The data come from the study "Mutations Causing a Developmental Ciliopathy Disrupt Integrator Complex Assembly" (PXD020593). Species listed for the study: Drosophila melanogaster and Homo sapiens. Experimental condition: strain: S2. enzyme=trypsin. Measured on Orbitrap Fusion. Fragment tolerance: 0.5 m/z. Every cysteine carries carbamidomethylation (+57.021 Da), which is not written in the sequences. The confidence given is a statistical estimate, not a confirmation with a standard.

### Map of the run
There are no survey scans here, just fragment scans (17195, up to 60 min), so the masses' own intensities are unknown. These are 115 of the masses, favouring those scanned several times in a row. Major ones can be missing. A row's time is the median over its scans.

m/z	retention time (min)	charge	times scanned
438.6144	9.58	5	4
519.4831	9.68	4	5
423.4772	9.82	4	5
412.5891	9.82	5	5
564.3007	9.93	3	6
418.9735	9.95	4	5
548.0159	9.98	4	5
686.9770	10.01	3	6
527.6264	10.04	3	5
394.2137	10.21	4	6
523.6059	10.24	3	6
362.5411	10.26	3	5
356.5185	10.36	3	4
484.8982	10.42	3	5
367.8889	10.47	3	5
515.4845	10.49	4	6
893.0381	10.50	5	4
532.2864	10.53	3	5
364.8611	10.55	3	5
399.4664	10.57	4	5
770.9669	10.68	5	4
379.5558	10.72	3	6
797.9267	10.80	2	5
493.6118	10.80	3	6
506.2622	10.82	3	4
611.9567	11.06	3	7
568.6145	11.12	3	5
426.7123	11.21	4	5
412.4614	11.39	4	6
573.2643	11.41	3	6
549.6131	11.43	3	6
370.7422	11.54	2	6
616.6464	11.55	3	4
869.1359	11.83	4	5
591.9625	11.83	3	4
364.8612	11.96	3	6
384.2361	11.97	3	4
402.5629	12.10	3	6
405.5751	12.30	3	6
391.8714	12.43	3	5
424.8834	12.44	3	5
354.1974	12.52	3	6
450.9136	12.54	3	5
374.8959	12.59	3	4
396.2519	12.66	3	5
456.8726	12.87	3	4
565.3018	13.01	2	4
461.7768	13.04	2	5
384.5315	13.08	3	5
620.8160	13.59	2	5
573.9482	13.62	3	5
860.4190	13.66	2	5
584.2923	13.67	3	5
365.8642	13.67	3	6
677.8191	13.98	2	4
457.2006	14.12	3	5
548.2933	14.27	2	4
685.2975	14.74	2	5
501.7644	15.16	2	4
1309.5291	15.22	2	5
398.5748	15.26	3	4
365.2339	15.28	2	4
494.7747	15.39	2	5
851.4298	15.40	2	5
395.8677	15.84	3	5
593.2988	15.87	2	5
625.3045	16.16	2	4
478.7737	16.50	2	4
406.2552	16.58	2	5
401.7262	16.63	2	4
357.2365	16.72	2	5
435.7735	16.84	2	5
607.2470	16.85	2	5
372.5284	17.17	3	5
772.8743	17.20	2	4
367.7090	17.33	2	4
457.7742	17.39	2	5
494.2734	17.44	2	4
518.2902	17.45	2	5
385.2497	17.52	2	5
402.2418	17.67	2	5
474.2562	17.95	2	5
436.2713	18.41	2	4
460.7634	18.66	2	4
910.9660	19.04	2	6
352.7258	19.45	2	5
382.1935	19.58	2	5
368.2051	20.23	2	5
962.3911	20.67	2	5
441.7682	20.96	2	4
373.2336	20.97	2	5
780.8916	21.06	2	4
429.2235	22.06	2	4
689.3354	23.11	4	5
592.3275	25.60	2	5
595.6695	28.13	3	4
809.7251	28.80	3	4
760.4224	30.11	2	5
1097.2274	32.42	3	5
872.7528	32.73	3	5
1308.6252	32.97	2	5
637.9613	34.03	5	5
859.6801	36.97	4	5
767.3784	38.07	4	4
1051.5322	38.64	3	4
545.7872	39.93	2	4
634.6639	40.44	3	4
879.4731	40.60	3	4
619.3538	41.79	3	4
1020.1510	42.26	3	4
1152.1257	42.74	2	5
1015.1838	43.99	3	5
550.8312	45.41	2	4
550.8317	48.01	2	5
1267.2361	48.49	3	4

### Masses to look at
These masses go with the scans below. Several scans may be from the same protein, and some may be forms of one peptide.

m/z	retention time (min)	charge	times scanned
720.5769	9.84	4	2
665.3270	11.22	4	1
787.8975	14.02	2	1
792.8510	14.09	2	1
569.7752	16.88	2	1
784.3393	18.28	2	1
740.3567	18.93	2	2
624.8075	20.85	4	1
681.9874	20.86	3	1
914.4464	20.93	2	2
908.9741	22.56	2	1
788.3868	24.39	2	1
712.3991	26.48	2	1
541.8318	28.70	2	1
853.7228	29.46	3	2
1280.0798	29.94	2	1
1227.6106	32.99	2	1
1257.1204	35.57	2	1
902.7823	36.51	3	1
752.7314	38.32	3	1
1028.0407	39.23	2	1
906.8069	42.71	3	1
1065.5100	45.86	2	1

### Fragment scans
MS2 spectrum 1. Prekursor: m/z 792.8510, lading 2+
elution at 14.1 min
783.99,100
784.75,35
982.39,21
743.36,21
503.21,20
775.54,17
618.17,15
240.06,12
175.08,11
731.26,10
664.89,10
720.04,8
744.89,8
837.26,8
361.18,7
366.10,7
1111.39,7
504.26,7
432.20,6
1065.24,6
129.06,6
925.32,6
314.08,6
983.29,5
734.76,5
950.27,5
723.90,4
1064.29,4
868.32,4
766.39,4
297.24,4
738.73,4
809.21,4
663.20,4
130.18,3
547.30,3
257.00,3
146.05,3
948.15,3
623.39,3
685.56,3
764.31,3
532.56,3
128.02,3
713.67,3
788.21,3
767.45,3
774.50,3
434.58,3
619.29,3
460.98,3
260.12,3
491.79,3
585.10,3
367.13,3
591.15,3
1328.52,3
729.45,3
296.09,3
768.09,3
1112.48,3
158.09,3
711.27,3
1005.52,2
What each peak is: 175.08 [y1] | 361.18 [y2] | 432.20 [y3] | 503.21 [y4] | 618.17 [y5] | 731.26 [y6] | 868.32 [y7] | 925.32 [y8] | 982.39 [y9] | 491.79 [y9²⁺] | 1111.39 [y10] | 1328.52 [y12] | 664.89 [y12²⁺] | 257.00 [b2] | 314.08 [b3] | 158.09 [y1-NH3] | 240.06 [b2-NH3] | 296.09 [b3-H2O] | 585.10 [b5-H2O] | 837.26 [b8-NH3] | 950.27 [b9-NH3] | 1064.29 [b10-H2O] | 1065.24 [b10-NH3] | 783.99 [p-H2O²⁺] | 504.26 [y4 iso1] | 619.29 [y5 iso1] | 983.29 [y9 iso1] | 1112.48 [y10 iso1]
Putative peptide: QQGCEGGHLDAAWR
Match probability: 99%

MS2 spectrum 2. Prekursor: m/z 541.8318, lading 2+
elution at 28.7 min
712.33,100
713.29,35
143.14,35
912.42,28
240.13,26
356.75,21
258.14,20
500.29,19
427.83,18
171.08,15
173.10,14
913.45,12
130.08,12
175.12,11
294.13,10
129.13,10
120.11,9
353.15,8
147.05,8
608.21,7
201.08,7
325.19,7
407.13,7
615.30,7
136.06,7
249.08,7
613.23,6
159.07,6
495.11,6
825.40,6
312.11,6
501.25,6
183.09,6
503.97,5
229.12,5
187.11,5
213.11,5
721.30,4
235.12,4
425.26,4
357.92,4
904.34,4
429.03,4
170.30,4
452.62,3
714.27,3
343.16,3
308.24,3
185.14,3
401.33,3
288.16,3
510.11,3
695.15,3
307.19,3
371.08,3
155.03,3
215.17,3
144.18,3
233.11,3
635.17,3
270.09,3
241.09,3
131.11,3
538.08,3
What each peak is: 175.12 [y1] | 288.16 [y2] | 401.33 [y3] | 500.29 [y4] | 615.30 [y5] | 712.33 [y6] | 356.75 [y6²⁺] | 825.40 [y7] | 912.42 [y8] | 171.08 [b2] | 258.14 [b3] | 371.08 [b4] | 270.09 [y2-H2O] | 240.13 [b3-H2O] | 353.15 [b4-H2O] | 143.14 [a2] | 343.16 [a4] | 501.25 [y4 iso1] | 713.29 [y6 iso1] | 913.45 [y8 iso1]
Putative peptide: GISIPDVILR
Match probability: 99%

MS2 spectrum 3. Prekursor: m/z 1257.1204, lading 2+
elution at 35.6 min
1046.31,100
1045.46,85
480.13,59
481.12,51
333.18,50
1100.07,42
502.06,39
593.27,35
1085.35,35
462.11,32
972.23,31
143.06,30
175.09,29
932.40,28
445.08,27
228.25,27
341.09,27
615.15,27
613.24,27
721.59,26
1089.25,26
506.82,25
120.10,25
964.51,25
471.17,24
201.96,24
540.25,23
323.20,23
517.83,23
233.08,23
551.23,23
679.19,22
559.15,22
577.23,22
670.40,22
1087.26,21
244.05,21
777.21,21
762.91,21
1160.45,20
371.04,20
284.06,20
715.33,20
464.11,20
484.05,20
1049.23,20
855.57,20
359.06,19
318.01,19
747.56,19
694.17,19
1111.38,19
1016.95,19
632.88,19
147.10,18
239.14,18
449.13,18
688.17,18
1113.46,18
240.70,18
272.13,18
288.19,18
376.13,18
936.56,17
What each peak is: 175.09 [y1] | 333.18 [y3] | 480.13 [y4] | 593.27 [y5] | 721.59 [y6] | 1045.46 [y9] | 1160.45 [y10] | 359.06 [b4] | 341.09 [b4-H2O] | 932.40 [b9-H2O] | 143.06 [a2] | 120.10 [immonium F]
Putative peptide: AVSTFLMSLNSSDDPNLQLFGTR
Match probability: 90%

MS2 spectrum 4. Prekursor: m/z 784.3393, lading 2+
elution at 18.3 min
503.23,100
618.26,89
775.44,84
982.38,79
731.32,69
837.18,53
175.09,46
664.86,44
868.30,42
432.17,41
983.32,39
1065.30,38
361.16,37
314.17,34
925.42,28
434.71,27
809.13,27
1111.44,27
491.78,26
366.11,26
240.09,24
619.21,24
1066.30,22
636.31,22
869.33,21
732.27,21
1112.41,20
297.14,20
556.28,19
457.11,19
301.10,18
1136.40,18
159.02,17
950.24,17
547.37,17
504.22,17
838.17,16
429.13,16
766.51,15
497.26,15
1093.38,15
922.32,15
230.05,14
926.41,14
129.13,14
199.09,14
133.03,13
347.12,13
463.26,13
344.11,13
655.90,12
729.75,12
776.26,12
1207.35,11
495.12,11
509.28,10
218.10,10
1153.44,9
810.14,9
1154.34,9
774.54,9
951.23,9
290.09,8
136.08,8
Against scan 1, this peptide measures about 17.02 Da lighter. The peaks in common include scan 1's y5, y6, y7, y8, y9, y9²⁺, y10 and y12²⁺. Shifted by that mass: scan 1's b2 to 240.09, b3 to 297.14.
What each peak is: 175.09 [y1] | 361.16 [y2] | 432.17 [y3] | 503.23 [y4] | 618.26 [y5] | 731.32 [y6] | 868.30 [y7] | 434.71 [y7²⁺] | 925.42 [y8] | 463.26 [y8²⁺] | 982.38 [y9] | 491.78 [y9²⁺] | 1111.44 [y10] | 556.28 [y10²⁺] | 636.31 [y11²⁺] | 664.86 [y12²⁺] | 240.09 [b2] | 297.14 [b3] | 457.11 [b4] | 837.18 [b8] | 950.24 [b9] | 1065.30 [b10] | 1136.40 [b11] | 1207.35 [b12] | 344.11 [y2-NH3] | 429.13 [a4] | 922.32 [a9] | 775.44 [p-H2O²⁺] | 159.02 [immonium W] | 504.22 [y4 iso1] | 619.21 [y5 iso1] | 732.27 [y6 iso1] | 838.17 [b8 iso1] | 869.33 [y7 iso1] | 926.41 [y8 iso1] | 951.23 [b9 iso1] | 983.32 [y9 iso1] | 1066.30 [b10 iso1] | 1112.41 [y10 iso1]
Putative peptide: (-17.03)-QQGCEGGHLDAAWR
Match probability: 99%

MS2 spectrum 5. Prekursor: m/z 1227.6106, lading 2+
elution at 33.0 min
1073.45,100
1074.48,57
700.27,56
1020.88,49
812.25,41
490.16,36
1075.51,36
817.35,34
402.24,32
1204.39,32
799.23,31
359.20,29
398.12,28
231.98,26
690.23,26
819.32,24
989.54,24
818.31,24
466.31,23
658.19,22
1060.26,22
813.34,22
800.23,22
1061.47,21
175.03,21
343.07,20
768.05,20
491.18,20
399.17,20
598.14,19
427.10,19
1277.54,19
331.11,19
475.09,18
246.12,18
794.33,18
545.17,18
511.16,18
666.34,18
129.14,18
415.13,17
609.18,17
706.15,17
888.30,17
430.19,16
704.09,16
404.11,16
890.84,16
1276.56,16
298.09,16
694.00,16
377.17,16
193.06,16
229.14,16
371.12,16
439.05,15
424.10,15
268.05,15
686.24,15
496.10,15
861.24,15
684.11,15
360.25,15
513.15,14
What each peak is: 175.03 [y1] | 231.98 [y2] | 331.11 [y3] | 402.24 [y4] | 700.27 [y7] | 813.34 [y8] | 1073.45 [y10] | 1204.39 [y11] | 1020.88 [y19²⁺] | 415.13 [b4] | 812.25 [b8] | 609.18 [b6-NH3] | 598.14 [a6] | 1074.48 [y10 iso1]
Putative peptide: IGEDPNGEPNNLMPYIAQVAVGR
Match probability: 90%

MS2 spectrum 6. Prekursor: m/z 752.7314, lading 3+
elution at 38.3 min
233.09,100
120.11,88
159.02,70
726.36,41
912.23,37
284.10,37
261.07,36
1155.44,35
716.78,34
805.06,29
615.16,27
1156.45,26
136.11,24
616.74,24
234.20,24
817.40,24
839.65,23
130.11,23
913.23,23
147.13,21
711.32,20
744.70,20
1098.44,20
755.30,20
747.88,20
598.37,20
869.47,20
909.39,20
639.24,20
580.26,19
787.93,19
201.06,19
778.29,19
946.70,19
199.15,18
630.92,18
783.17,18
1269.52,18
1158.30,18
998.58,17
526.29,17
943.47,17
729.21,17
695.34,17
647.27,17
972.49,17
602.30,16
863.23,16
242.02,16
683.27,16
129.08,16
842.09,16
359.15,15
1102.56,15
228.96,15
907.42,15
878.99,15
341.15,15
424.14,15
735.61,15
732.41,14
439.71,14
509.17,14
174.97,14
What each peak is: 147.13 [y1] | 284.10 [y2] | 199.15 [y3²⁺] | 526.29 [y4] | 639.24 [y5] | 726.36 [y6] | 912.23 [y7] | 1098.44 [y8] | 1155.44 [y9] | 755.30 [y13²⁺] | 805.06 [y14²⁺] | 869.47 [y15²⁺] | 998.58 [y18²⁺] | 261.07 [b2] | 129.08 [y1-H2O] | 130.11 [y1-NH3] | 509.17 [y4-NH3] | 729.21 [b7-H2O] | 233.09 [a2] | 580.26 [b12²⁺ or y15³⁺] | 120.11 [immonium F] | 159.02 [immonium W] | 913.23 [y7 iso1] | 1156.45 [y9 iso1]
Putative peptide: LFSGNEVGALLGWWSLELHK
Match probability: 99%

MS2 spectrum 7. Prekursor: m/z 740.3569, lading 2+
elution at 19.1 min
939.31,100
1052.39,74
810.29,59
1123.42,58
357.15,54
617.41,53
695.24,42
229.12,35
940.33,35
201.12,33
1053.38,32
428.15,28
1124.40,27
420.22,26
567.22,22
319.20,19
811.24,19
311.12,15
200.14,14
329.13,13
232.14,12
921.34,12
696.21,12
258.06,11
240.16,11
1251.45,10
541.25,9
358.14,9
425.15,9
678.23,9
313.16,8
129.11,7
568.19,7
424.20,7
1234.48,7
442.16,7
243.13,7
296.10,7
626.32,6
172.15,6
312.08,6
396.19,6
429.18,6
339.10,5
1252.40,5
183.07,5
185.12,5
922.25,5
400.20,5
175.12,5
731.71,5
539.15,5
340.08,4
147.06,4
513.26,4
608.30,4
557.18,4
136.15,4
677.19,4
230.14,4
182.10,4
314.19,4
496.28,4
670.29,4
What each peak is: 175.12 [y1] | 232.14 [y2] | 319.20 [y3] | 420.22 [y4] | 567.22 [y5] | 695.24 [y6] | 810.29 [y7] | 939.31 [y8] | 1052.39 [y9] | 1123.42 [y10] | 1251.45 [y11] | 626.32 [y11²⁺] | 229.12 [b2] | 357.15 [b3] | 428.15 [b4] | 541.25 [b5] | 670.29 [b6] | 677.19 [y6-H2O] | 678.23 [y6-NH3] | 921.34 [y8-H2O] | 1234.48 [y11-NH3] | 617.41 [y11-H2O²⁺] | 339.10 [b3-H2O] | 201.12 [a2] | 329.13 [a3] | 400.20 [a4] | 513.26 [a5] | 358.14 [b3 iso1] | 429.18 [b4 iso1] | 568.19 [y5 iso1] | 696.21 [y6 iso1] | 811.24 [y7 iso1] | 940.33 [y8 iso1] | 1053.38 [y9 iso1] | 1124.40 [y10 iso1] | 1252.40 [y11 iso1]
Putative peptide: VEQALEDQFTSGR
Match probability: 99%

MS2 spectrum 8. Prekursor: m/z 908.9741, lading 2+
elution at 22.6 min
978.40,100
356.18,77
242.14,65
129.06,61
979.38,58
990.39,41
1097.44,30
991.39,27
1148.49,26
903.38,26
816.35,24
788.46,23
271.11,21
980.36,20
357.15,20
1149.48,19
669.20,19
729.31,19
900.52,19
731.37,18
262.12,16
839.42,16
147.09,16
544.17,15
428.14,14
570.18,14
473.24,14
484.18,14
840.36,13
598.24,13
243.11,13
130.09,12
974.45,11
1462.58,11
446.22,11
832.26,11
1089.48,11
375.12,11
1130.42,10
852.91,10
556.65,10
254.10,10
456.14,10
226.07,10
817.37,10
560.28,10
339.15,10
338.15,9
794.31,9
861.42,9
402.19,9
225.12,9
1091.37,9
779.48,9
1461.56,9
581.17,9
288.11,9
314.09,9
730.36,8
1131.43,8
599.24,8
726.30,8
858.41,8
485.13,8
What each peak is: 147.09 [y1] | 262.12 [y2] | 375.12 [y3] | 446.22 [y4] | 560.28 [y5] | 794.31 [y7] | 978.40 [y9] | 1148.49 [y11] | 1461.56 [y14] | 731.37 [y14²⁺] | 788.46 [y15²⁺] | 242.14 [b2] | 356.18 [b3] | 669.20 [b6] | 726.30 [b7] | 839.42 [b8] | 129.06 [y1-H2O] | 225.12 [b2-NH3] | 338.15 [b3-H2O] | 339.15 [b3-NH3] | 979.38 [y9 iso1] | 1149.48 [y11 iso1]
Putative peptide: LKNPTDGLPSSFNALDK
Match probability: 99%

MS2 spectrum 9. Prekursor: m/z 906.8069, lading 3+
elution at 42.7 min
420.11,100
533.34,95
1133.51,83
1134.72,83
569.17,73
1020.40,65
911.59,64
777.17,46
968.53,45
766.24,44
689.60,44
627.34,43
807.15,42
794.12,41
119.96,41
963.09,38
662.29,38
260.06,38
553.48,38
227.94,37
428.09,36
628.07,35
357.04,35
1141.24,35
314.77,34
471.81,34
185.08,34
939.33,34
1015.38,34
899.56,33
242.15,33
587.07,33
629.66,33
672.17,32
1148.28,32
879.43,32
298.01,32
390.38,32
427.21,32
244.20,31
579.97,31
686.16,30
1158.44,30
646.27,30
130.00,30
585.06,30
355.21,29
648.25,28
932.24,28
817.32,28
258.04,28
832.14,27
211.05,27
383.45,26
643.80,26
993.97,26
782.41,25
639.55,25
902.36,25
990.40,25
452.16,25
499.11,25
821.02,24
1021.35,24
What each peak is: 260.06 [y2] | 420.11 [y3] | 211.05 [y3²⁺] | 533.34 [y4] | 646.27 [y5] | 1020.40 [y8] | 1133.51 [y9] | 932.24 [y16²⁺] | 185.08 [b2] | 355.21 [b4] | 569.17 [b6] | 1158.44 [b12] | 579.97 [b12²⁺] | 130.00 [y1-NH3] | 452.16 [b5-H2O] | 627.34 [b13-H2O²⁺] | 242.15 [b3 or y2-H2O] | 1021.35 [y8 iso1]
Putative peptide: IAGIDVATNSTDISNIINEMIICIK
Match probability: 99%

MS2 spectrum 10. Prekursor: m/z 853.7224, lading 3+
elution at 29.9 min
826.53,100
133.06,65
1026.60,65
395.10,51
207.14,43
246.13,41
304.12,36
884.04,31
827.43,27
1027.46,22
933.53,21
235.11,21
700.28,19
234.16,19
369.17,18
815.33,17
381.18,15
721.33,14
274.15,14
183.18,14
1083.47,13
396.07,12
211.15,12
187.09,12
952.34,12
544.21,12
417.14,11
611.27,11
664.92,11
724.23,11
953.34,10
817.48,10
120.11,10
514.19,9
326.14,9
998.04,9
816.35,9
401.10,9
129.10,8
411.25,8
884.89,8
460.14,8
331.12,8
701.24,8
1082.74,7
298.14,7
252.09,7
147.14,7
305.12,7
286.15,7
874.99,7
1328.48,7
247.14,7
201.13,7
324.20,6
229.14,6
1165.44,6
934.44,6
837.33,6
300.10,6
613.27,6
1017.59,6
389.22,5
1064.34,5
What each peak is: 147.14 [y1] | 234.16 [y2] | 381.18 [y3] | 544.21 [y4] | 700.28 [y6] | 815.33 [y7] | 952.34 [y8] | 1328.48 [y11] | 664.92 [y11²⁺] | 721.33 [y12²⁺] | 826.53 [y14²⁺] | 884.04 [y15²⁺] | 933.53 [y16²⁺] | 998.04 [y17²⁺] | 1026.60 [y18²⁺] | 1083.47 [y19²⁺] | 235.11 [b2] | 395.10 [b3] | 129.10 [y1-H2O] | 1064.34 [y9-NH3] | 817.48 [y14-H2O²⁺] | 874.99 [y15-H2O²⁺] | 1017.59 [y18-H2O²⁺] | 207.14 [a2] | 120.11 [immonium F] | 396.07 [b3 iso1] | 701.24 [y6 iso1] | 816.35 [y7 iso1]
Putative peptide: SFCIGEVDPIISCEHN(+0.98)GVYFSK
Match probability: 98%

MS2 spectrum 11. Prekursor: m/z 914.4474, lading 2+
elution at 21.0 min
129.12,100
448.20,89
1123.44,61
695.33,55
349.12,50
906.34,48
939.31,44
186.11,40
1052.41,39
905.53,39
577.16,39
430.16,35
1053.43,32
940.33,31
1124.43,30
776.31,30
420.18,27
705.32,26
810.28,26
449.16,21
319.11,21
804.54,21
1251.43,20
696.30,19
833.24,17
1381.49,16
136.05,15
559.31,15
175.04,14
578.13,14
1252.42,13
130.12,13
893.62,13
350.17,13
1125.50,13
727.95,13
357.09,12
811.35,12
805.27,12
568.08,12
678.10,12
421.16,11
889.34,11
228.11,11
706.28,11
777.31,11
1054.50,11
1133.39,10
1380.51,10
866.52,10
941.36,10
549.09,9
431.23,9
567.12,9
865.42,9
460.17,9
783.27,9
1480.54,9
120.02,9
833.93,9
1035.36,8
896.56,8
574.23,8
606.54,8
Against scan 7, this peptide measures about 348.18 Da heavier. Shared peaks include scan 7's y4, y5, y6, y7, y8, y9, y10 and y11. Shifted by that mass: scan 7's b2 to 577.16 (b5 here), b3 to 705.32 (b6 here), b4 to 776.31 (b7 here), b5 to 889.34 (b8 here).
What each peak is: 175.04 [y1] | 319.11 [y3] | 420.18 [y4] | 567.12 [y5] | 695.33 [y6] | 810.28 [y7] | 939.31 [y8] | 1052.41 [y9] | 1123.44 [y10] | 1251.43 [y11] | 1380.51 [y12] | 804.54 [y14²⁺] | 349.12 [b3] | 448.20 [b4] | 577.16 [b5] | 705.32 [b6] | 776.31 [b7] | 889.34 [b8] | 1133.39 [b10] | 1035.36 [y9-NH3] | 430.16 [b4-H2O] | 905.53 [p-H2O²⁺] | 906.34 [p-NH3²⁺] | 120.02 [immonium F] | 350.17 [b3 iso1] | 449.16 [b4 iso1] | 578.13 [b5 iso1] | 696.30 [y6 iso1] | 706.28 [b6 iso1] | 777.31 [b7 iso1] | 811.35 [y7 iso1] | 940.33 [y8 iso1] | 1053.43 [y9 iso1] | 1124.43 [y10 iso1] | 1252.42 [y11 iso1]
Putative peptide: YGKVEQALEDQFTSGR
Match probability: 99%

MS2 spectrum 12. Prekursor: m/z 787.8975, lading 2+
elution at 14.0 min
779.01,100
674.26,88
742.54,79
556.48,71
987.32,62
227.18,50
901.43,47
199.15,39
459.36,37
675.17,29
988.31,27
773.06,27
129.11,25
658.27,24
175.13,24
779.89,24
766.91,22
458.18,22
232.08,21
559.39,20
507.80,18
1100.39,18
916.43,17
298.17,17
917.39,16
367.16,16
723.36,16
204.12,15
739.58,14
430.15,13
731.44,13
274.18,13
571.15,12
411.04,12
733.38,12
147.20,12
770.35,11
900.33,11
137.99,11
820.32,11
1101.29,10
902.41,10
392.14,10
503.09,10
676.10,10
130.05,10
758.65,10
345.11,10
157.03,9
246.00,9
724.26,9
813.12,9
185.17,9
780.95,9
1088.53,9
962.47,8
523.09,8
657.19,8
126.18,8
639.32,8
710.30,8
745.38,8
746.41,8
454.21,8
What each peak is: 175.13 [y1] | 232.08 [y2] | 392.14 [y3] | 674.26 [y6] | 917.39 [y8] | 459.36 [y8²⁺] | 559.39 [y10²⁺] | 639.32 [y11²⁺] | 731.44 [y13²⁺] | 227.18 [b2] | 298.17 [b3] | 458.18 [b4] | 571.15 [b5] | 658.27 [b6] | 745.38 [b7] | 901.43 [b8] | 157.03 [y1-H2O] | 657.19 [y6-NH3] | 900.33 [y8-NH3] | 199.15 [a2] | 430.15 [a4] | 779.01 [p-H2O²⁺] | 675.17 [y6 iso1] | 902.41 [b8 iso1]
Putative peptide: ILACISSRPGQCGR
Match probability: 99%

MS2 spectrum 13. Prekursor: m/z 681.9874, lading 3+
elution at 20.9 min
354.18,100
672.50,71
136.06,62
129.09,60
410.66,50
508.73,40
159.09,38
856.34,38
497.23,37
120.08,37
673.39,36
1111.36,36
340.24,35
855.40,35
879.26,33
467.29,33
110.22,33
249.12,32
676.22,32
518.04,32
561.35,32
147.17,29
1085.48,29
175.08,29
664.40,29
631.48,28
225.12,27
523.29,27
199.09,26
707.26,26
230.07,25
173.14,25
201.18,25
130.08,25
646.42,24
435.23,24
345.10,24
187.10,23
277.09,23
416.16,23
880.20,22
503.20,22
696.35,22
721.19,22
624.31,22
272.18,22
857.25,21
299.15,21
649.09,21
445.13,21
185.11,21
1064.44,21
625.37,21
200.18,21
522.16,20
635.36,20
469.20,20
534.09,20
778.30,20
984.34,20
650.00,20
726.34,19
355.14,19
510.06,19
What each peak is: 147.17 [y1] | 778.30 [y7] | 879.26 [y8] | 1111.36 [y10] | 225.12 [b2] | 469.20 [b4] | 707.26 [b6] | 354.18 [b6²⁺] | 410.66 [b7²⁺] | 467.29 [b8²⁺] | 518.04 [b9²⁺] | 129.09 [y1-H2O] | 445.13 [y4-NH3] | 508.73 [b9-H2O²⁺] | 676.22 [p-H2O³⁺] | 110.22 [immonium H] | 880.20 [y8 iso1]
Putative peptide: HSLMTHLLTMTDNSDAEK
Match probability: 99%

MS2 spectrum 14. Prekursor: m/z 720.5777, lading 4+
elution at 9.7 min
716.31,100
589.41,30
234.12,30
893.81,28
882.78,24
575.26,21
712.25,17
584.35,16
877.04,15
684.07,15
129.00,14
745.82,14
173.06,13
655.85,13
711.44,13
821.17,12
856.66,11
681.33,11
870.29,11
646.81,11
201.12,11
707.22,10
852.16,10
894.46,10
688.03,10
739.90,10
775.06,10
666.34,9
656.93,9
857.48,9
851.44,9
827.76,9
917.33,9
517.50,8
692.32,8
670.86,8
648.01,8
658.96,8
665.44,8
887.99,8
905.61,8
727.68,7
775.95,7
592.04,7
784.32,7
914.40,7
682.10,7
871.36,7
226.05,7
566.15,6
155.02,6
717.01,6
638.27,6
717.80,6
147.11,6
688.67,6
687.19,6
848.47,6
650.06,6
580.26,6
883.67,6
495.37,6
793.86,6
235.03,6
What each peak is: none made
Putative peptide: unassigned

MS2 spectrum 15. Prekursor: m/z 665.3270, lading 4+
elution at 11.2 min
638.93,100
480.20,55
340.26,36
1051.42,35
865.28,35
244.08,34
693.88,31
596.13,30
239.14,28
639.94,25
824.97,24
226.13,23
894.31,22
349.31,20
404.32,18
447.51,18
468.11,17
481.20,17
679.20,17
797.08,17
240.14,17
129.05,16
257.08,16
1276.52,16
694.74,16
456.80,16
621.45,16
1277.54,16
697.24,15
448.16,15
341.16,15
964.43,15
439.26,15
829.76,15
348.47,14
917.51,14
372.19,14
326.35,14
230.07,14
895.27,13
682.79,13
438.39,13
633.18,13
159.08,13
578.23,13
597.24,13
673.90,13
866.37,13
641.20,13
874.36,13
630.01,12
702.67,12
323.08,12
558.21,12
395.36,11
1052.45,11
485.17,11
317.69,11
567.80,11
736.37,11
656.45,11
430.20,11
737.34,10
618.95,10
What each peak is: 480.20 [y4] | 736.37 [y6] | 865.28 [y7] | 964.43 [y8] | 1051.42 [y9] | 1276.52 [y11] | 638.93 [y11²⁺] | 702.67 [y12²⁺] | 874.36 [y15²⁺] | 917.51 [y16²⁺] | 239.14 [b2] | 468.11 [b4] | 596.13 [b5] | 697.24 [b6] | 349.31 [b6²⁺] | 456.80 [b8²⁺] | 693.88 [y12-H2O²⁺] | 578.23 [b5-H2O] | 679.20 [b6-H2O] | 894.31 [b8-H2O] | 481.20 [y4 iso1] | 597.24 [b5 iso1] | 866.37 [y7 iso1] | 1052.45 [y9 iso1] | 1277.54 [y11 iso1]
Putative peptide: THTQQTQSVDQQPQSVEQQPHVK
Match probability: 99%

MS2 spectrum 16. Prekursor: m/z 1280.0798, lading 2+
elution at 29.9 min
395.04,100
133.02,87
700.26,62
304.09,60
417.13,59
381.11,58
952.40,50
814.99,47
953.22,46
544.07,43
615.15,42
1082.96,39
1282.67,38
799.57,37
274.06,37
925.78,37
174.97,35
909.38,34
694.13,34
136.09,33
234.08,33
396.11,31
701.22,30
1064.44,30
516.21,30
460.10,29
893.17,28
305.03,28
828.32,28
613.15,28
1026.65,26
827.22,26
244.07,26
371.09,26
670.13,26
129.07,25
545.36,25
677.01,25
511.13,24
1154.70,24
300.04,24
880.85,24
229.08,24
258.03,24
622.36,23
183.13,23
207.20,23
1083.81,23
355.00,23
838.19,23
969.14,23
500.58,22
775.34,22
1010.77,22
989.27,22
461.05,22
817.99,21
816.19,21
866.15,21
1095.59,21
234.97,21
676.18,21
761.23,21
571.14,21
Same neutral mass as scan 10, at another charge and at about the same time. Shared peaks include scan 10's b2, b3, y2, y3, y4, y6, y8 and y18²⁺.
What each peak is: 234.08 [y2] | 381.11 [y3] | 544.07 [y4] | 700.26 [y6] | 952.40 [y8] | 1026.65 [y18²⁺] | 1082.96 [y19²⁺] | 234.97 [b2] | 395.04 [b3] | 694.13 [b6] | 129.07 [y1-H2O] | 676.18 [b6-H2O] | 775.34 [b7-H2O] | 136.09 [immonium Y] | 396.11 [b3 iso1] | 701.22 [y6 iso1]
Putative peptide: SFCIGEVDPIISCEHN(+0.98)GVYFSK
Match probability: 90%

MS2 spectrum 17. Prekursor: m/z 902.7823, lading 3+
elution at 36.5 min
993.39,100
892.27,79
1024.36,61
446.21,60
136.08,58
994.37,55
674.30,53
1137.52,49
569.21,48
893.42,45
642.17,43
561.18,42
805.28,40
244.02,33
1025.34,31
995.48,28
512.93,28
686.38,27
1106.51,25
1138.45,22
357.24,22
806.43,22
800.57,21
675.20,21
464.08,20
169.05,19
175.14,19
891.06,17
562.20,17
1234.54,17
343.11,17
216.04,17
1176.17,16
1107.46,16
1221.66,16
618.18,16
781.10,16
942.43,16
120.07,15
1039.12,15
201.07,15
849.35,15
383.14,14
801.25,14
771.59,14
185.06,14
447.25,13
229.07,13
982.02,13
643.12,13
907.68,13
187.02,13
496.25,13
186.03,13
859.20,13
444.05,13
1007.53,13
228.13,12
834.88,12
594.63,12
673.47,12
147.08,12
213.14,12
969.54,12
What each peak is: 175.14 [y1] | 446.21 [y4] | 561.18 [y5] | 674.30 [y6] | 805.28 [y7] | 892.27 [y8] | 993.39 [y9] | 1106.51 [y10] | 1221.66 [y11] | 244.02 [b2] | 642.17 [b5] | 1024.36 [b9] | 512.93 [b9²⁺] | 1137.52 [b10] | 569.21 [b10²⁺] | 686.38 [b12²⁺] | 801.25 [b14²⁺] | 942.43 [b17-H2O²⁺] | 216.04 [a2] | 136.08 [immonium Y] | 447.25 [y4 iso1] | 562.20 [y5 iso1] | 643.12 [b5 iso1] | 675.20 [y6 iso1] | 806.43 [y7 iso1] | 893.42 [y8 iso1] | 994.37 [y9 iso1] | 1025.34 [b9 iso1] | 1107.46 [y10 iso1] | 1138.45 [b10 iso1]
Putative peptide: NELERPGLDIYANDLTSMLDSALR
Match probability: 99%

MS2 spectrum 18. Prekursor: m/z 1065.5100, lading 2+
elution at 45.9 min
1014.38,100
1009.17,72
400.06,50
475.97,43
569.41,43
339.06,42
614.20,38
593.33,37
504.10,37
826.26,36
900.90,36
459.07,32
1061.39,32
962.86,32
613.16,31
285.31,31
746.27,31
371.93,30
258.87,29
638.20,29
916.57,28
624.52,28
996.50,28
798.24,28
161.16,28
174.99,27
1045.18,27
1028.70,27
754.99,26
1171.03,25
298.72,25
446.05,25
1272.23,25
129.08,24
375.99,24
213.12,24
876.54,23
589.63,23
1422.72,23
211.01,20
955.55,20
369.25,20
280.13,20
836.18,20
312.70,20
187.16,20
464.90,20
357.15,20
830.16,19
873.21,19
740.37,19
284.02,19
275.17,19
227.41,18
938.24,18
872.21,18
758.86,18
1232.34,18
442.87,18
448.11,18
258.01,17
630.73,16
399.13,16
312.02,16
What each peak is: none made
Putative peptide: none found

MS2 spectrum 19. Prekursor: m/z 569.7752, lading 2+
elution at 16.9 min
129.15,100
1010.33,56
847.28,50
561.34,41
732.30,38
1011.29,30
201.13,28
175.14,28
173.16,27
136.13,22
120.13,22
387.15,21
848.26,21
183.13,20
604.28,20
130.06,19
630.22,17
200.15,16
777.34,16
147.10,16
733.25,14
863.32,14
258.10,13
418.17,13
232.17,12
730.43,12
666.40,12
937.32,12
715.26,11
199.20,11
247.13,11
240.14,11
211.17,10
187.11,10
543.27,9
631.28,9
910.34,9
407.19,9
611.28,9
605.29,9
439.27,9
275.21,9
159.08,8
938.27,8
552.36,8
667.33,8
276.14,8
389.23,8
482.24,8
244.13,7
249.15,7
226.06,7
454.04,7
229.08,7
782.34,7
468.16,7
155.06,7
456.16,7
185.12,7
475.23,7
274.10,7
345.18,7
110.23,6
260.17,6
What each peak is: 175.14 [y1] | 232.17 [y2] | 418.17 [y3] | 604.28 [y4] | 732.30 [y5] | 847.28 [y6] | 1010.33 [y7] | 407.19 [b3] | 715.26 [y5-NH3] | 274.10 [b2-H2O] | 389.23 [b3-H2O] | 136.13 [immonium Y] | 159.08 [immonium W] | 605.29 [y4 iso1] | 733.25 [y5 iso1] | 848.26 [y6 iso1] | 1011.29 [y7 iso1]
Putative peptide: KYDQWWGR
Match probability: 99%

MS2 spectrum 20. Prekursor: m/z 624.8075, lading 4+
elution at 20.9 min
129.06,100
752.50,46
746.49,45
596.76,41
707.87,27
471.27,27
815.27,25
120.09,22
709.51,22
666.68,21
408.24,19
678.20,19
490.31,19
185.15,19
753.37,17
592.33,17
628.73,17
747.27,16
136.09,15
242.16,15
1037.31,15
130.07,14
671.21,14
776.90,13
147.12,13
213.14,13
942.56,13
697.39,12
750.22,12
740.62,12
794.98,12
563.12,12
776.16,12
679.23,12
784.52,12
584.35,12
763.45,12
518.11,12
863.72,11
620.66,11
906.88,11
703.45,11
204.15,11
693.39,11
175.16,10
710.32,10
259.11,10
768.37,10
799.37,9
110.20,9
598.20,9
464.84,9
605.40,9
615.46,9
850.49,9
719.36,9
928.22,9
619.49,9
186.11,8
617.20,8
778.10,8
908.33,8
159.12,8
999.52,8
What each peak is: 175.16 [y1] | 563.12 [y4] | 678.20 [y5] | 815.27 [y6] | 408.24 [y6²⁺] | 615.46 [y10²⁺] | 707.87 [y12²⁺] | 906.88 [y15²⁺] | 942.56 [y16²⁺] | 752.50 [y19³⁺] | 242.16 [b2] | 719.36 [b13²⁺] | 746.49 [y19-H2O³⁺] | 110.20 [immonium H] | 120.09 [immonium F]
Putative peptide: LKEELANFHGQVAMLHDEMQR
Match probability: 99%

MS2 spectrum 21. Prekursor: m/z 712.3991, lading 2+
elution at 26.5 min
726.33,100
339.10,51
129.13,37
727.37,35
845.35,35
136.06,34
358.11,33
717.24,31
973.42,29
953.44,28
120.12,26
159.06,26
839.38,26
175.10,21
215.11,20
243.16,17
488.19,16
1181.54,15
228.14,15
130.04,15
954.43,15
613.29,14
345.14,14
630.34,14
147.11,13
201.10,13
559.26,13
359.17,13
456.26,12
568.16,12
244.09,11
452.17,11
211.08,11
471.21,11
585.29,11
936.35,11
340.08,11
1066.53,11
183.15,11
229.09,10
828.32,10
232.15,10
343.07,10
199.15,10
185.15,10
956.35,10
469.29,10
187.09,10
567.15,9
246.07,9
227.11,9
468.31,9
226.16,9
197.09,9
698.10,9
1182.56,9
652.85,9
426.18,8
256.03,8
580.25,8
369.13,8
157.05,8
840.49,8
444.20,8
What each peak is: 175.10 [y1] | 232.15 [y2] | 345.14 [y3] | 444.20 [y4] | 726.33 [y7] | 839.38 [y8] | 953.44 [y9] | 1066.53 [y10] | 1181.54 [y11] | 243.16 [b2] | 358.11 [b3] | 471.21 [b4] | 585.29 [b5] | 157.05 [y1-H2O] | 426.18 [y4-H2O] | 567.15 [b5-H2O] | 568.16 [b5-NH3] | 215.11 [a2 or y2-NH3] | 727.37 [y7 iso1] | 840.49 [y8 iso1] | 954.43 [y9 iso1] | 1182.56 [y11 iso1]
Putative peptide: IEDLNLPNAVIGR
Match probability: 99%

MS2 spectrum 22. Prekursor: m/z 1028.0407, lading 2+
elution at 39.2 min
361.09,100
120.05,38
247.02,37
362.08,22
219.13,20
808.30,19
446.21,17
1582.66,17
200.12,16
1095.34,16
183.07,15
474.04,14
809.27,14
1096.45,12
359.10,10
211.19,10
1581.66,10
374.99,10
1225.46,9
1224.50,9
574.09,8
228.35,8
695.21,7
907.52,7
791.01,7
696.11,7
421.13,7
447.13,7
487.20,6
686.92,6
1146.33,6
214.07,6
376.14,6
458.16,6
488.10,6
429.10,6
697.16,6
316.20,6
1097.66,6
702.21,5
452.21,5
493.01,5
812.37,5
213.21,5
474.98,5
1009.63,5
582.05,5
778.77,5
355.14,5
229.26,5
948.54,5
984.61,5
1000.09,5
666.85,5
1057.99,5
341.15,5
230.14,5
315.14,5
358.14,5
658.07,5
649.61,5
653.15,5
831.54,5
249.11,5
What each peak is: 421.13 [y3] | 695.21 [y5] | 808.30 [y6] | 907.52 [y7] | 1095.34 [y9] | 1224.50 [y10] | 1581.66 [y13] | 247.02 [b2] | 361.09 [b3] | 474.04 [b4] | 219.13 [a2] | 446.21 [a4] | 362.08 [b3 iso1] | 474.98 [b4 iso1] | 1096.45 [y9 iso1]
Putative peptide: FVNLPIFESTVLNCFVR
Match probability: 99%

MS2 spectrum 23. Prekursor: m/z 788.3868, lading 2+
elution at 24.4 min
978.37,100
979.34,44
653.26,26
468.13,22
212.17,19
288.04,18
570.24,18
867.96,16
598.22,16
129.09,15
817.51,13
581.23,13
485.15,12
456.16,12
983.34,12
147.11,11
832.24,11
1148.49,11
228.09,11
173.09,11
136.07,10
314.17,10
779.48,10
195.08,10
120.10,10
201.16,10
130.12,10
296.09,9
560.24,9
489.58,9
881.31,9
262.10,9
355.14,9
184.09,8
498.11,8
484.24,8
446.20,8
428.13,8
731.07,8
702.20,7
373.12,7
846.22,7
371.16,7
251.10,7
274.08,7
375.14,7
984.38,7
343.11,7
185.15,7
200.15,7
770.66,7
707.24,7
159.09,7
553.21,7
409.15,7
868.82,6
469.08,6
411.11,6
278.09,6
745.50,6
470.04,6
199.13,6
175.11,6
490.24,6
Compared with scan 8, this peptide measures about 241.17 Da lighter. Recurring here: that scan's y1, y2, y3, y4, y5, y9 and y11. Shifted by that mass: scan 8's b7 to 485.15 (b5 here), b8 to 598.22 (b6 here).
What each peak is: 147.11 [y1] | 262.10 [y2] | 375.14 [y3] | 446.20 [y4] | 560.24 [y5] | 707.24 [y6] | 881.31 [y8] | 978.37 [y9] | 1148.49 [y11] | 212.17 [b2] | 485.15 [b5] | 598.22 [b6] | 129.09 [y1-H2O] | 195.08 [b2-NH3] | 296.09 [b3-NH3] | 411.11 [b4-NH3] | 468.13 [b5-NH3] | 581.23 [b6-NH3] | 184.09 [a2] | 570.24 [a6] | 779.48 [p-H2O²⁺] | 120.10 [immonium F] | 469.08 [b5-NH3 iso1] | 979.34 [y9 iso1]
Putative peptide: NPTDGLPSSFNALDK
Match probability: 99%

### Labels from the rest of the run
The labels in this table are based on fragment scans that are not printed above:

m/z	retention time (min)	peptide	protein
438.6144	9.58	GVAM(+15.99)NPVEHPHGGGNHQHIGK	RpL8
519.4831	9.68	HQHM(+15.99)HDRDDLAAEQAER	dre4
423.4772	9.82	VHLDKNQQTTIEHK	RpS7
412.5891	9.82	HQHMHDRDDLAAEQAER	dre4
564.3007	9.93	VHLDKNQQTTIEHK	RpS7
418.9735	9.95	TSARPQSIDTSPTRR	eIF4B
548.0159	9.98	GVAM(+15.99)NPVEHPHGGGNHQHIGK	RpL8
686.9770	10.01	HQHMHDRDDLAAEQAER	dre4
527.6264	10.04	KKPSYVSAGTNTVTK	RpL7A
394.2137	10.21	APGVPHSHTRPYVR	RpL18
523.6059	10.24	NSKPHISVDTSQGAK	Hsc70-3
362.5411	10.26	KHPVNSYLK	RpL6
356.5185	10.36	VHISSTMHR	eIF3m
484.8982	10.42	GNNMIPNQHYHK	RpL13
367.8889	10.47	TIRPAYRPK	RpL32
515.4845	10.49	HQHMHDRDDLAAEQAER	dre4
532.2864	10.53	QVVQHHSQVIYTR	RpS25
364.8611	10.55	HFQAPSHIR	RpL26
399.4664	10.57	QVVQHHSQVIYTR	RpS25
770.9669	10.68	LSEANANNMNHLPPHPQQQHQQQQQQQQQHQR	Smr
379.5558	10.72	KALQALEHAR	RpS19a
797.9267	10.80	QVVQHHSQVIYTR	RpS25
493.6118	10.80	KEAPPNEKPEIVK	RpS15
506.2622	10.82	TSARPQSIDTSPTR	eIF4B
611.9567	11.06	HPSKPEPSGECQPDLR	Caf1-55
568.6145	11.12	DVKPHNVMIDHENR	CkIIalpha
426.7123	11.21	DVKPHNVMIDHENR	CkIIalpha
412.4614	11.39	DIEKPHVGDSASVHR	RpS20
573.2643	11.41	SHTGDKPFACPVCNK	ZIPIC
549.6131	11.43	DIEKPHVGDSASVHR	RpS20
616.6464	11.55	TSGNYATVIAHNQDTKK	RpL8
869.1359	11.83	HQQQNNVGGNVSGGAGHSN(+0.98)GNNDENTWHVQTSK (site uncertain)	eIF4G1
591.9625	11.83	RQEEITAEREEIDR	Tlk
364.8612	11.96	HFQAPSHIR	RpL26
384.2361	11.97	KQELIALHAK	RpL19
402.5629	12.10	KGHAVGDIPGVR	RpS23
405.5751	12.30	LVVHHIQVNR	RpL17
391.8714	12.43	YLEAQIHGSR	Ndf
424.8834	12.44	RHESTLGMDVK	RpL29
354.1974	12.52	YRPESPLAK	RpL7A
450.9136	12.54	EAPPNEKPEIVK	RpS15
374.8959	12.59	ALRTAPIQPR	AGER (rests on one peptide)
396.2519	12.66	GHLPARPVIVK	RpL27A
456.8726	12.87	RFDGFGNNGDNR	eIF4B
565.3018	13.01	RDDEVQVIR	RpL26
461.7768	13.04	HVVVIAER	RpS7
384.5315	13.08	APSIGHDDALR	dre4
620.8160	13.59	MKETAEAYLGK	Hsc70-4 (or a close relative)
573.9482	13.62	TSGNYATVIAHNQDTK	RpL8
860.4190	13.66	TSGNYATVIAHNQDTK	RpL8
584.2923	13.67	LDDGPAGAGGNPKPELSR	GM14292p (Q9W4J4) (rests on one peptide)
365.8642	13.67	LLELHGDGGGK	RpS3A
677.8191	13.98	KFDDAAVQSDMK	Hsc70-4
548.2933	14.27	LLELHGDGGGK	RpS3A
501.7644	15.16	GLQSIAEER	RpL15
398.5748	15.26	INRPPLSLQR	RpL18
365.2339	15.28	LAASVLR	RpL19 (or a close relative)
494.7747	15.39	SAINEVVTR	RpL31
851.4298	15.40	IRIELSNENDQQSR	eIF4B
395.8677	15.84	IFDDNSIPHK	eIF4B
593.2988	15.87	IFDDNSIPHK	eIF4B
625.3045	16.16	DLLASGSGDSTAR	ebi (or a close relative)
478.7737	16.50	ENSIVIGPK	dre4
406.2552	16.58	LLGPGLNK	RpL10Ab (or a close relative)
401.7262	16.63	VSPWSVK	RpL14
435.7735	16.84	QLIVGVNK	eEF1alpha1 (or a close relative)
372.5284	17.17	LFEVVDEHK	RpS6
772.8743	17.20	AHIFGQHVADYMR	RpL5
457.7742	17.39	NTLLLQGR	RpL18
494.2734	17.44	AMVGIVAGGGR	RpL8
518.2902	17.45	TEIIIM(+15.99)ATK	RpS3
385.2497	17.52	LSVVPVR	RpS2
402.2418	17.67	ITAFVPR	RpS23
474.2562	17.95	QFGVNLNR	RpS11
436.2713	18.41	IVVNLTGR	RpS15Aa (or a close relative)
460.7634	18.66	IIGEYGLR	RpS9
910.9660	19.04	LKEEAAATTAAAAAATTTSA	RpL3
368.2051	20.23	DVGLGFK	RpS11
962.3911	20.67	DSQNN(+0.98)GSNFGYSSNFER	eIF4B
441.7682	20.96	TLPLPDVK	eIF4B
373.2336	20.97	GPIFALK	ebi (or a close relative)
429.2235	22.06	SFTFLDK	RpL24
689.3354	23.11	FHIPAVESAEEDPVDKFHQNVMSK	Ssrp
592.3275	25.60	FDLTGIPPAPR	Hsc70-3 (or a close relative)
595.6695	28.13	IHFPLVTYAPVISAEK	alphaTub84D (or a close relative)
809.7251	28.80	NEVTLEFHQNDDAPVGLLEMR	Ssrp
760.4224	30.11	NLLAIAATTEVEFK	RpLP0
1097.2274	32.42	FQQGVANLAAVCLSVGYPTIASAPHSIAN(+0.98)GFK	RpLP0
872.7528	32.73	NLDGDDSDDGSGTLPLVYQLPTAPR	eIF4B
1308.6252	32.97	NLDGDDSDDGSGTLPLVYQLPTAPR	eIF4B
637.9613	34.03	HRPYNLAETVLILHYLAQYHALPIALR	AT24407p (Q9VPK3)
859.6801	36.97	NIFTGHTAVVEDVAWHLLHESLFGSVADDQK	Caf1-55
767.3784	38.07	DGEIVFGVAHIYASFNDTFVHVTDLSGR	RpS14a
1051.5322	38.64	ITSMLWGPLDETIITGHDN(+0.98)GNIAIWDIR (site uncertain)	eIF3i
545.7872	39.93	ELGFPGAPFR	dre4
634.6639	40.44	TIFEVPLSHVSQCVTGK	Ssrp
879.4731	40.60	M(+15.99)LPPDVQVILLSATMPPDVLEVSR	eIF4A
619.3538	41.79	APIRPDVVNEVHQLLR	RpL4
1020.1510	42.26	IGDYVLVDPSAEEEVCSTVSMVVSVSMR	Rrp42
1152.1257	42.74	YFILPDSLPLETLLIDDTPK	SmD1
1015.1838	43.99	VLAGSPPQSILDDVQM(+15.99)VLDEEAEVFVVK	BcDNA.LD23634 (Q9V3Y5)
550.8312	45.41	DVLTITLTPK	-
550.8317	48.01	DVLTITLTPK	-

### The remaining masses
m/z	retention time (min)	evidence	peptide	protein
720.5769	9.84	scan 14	unknown	-
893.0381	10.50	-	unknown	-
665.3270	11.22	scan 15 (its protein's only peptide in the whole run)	THTQQTQSVDQQPQSVEQQPHVK	SREBP (rests on one peptide)
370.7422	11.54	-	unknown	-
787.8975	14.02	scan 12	ILACISSRPGQCGR	RpS8
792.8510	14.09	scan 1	QQGCEGGHLDAAWR	Swim
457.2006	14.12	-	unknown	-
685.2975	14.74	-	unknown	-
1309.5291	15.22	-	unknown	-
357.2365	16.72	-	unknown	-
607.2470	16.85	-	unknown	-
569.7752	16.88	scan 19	KYDQWWGR	Swim
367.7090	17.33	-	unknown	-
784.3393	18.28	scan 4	(-17.03)-QQGCEGGHLDAAWR	Swim
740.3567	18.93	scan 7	VEQALEDQFTSGR	RpS8
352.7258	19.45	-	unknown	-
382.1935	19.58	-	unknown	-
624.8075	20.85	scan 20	LKEELANFHGQVAMLHDEMQR	Grip91
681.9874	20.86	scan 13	HSLMTHLLTMTDNSDAEK	Grip91
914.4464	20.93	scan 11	YGKVEQALEDQFTSGR	RpS8
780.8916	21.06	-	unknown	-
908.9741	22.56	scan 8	LKNPTDGLPSSFNALDK	Swim
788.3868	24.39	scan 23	NPTDGLPSSFNALDK	Swim
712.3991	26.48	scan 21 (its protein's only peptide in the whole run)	IEDLNLPNAVIGR	Chrac-14 (rests on one peptide)
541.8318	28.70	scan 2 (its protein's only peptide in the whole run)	GISIPDVILR	Exo70 (rests on one peptide)
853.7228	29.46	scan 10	SFCIGEVDPIISCEHN(+0.98)GVYFSK	Swim
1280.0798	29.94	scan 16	SFCIGEVDPIISCEHN(+0.98)GVYFSK	Swim
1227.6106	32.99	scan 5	IGEDPNGEPNNLMPYIAQVAVGR	Gale
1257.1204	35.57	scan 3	AVSTFLMSLNSSDDPNLQLFGTR	Grip91
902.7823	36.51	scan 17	NELERPGLDIYANDLTSMLDSALR	Grip91
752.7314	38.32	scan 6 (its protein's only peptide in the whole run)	LFSGNEVGALLGWWSLELHK	Pgm2a (rests on one peptide)
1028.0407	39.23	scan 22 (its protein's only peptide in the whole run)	FVNLPIFESTVLNCFVR	Rtf1 (rests on one peptide)
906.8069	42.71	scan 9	IAGIDVATNSTDISNIINEMIICIK	Grip91
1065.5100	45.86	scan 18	unknown	-
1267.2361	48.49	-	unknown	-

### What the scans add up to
- Scans 1, 4, 8, 10, 16, 19 and 23: 5 peptides of RE01730p (Swim, Q7JWQ7). These scans cover residues 79-100, 148-155, 180-196 and 250-263 of its 431 residues.
- Scans 3, 9, 13, 17 and 20: 5 peptides of Gamma-tubulin complex component 3 (Grip91, Q9XYP8). These scans cover residues 6-30, 109-126, 312-332, 577-600 and 851-873 of its 917 residues.
- Scans 7, 11 and 12: 3 peptides of Small ribosomal subunit protein eS8 (RpS8, Q8MLY8). These scans cover residues 157-186 of its 208 residues.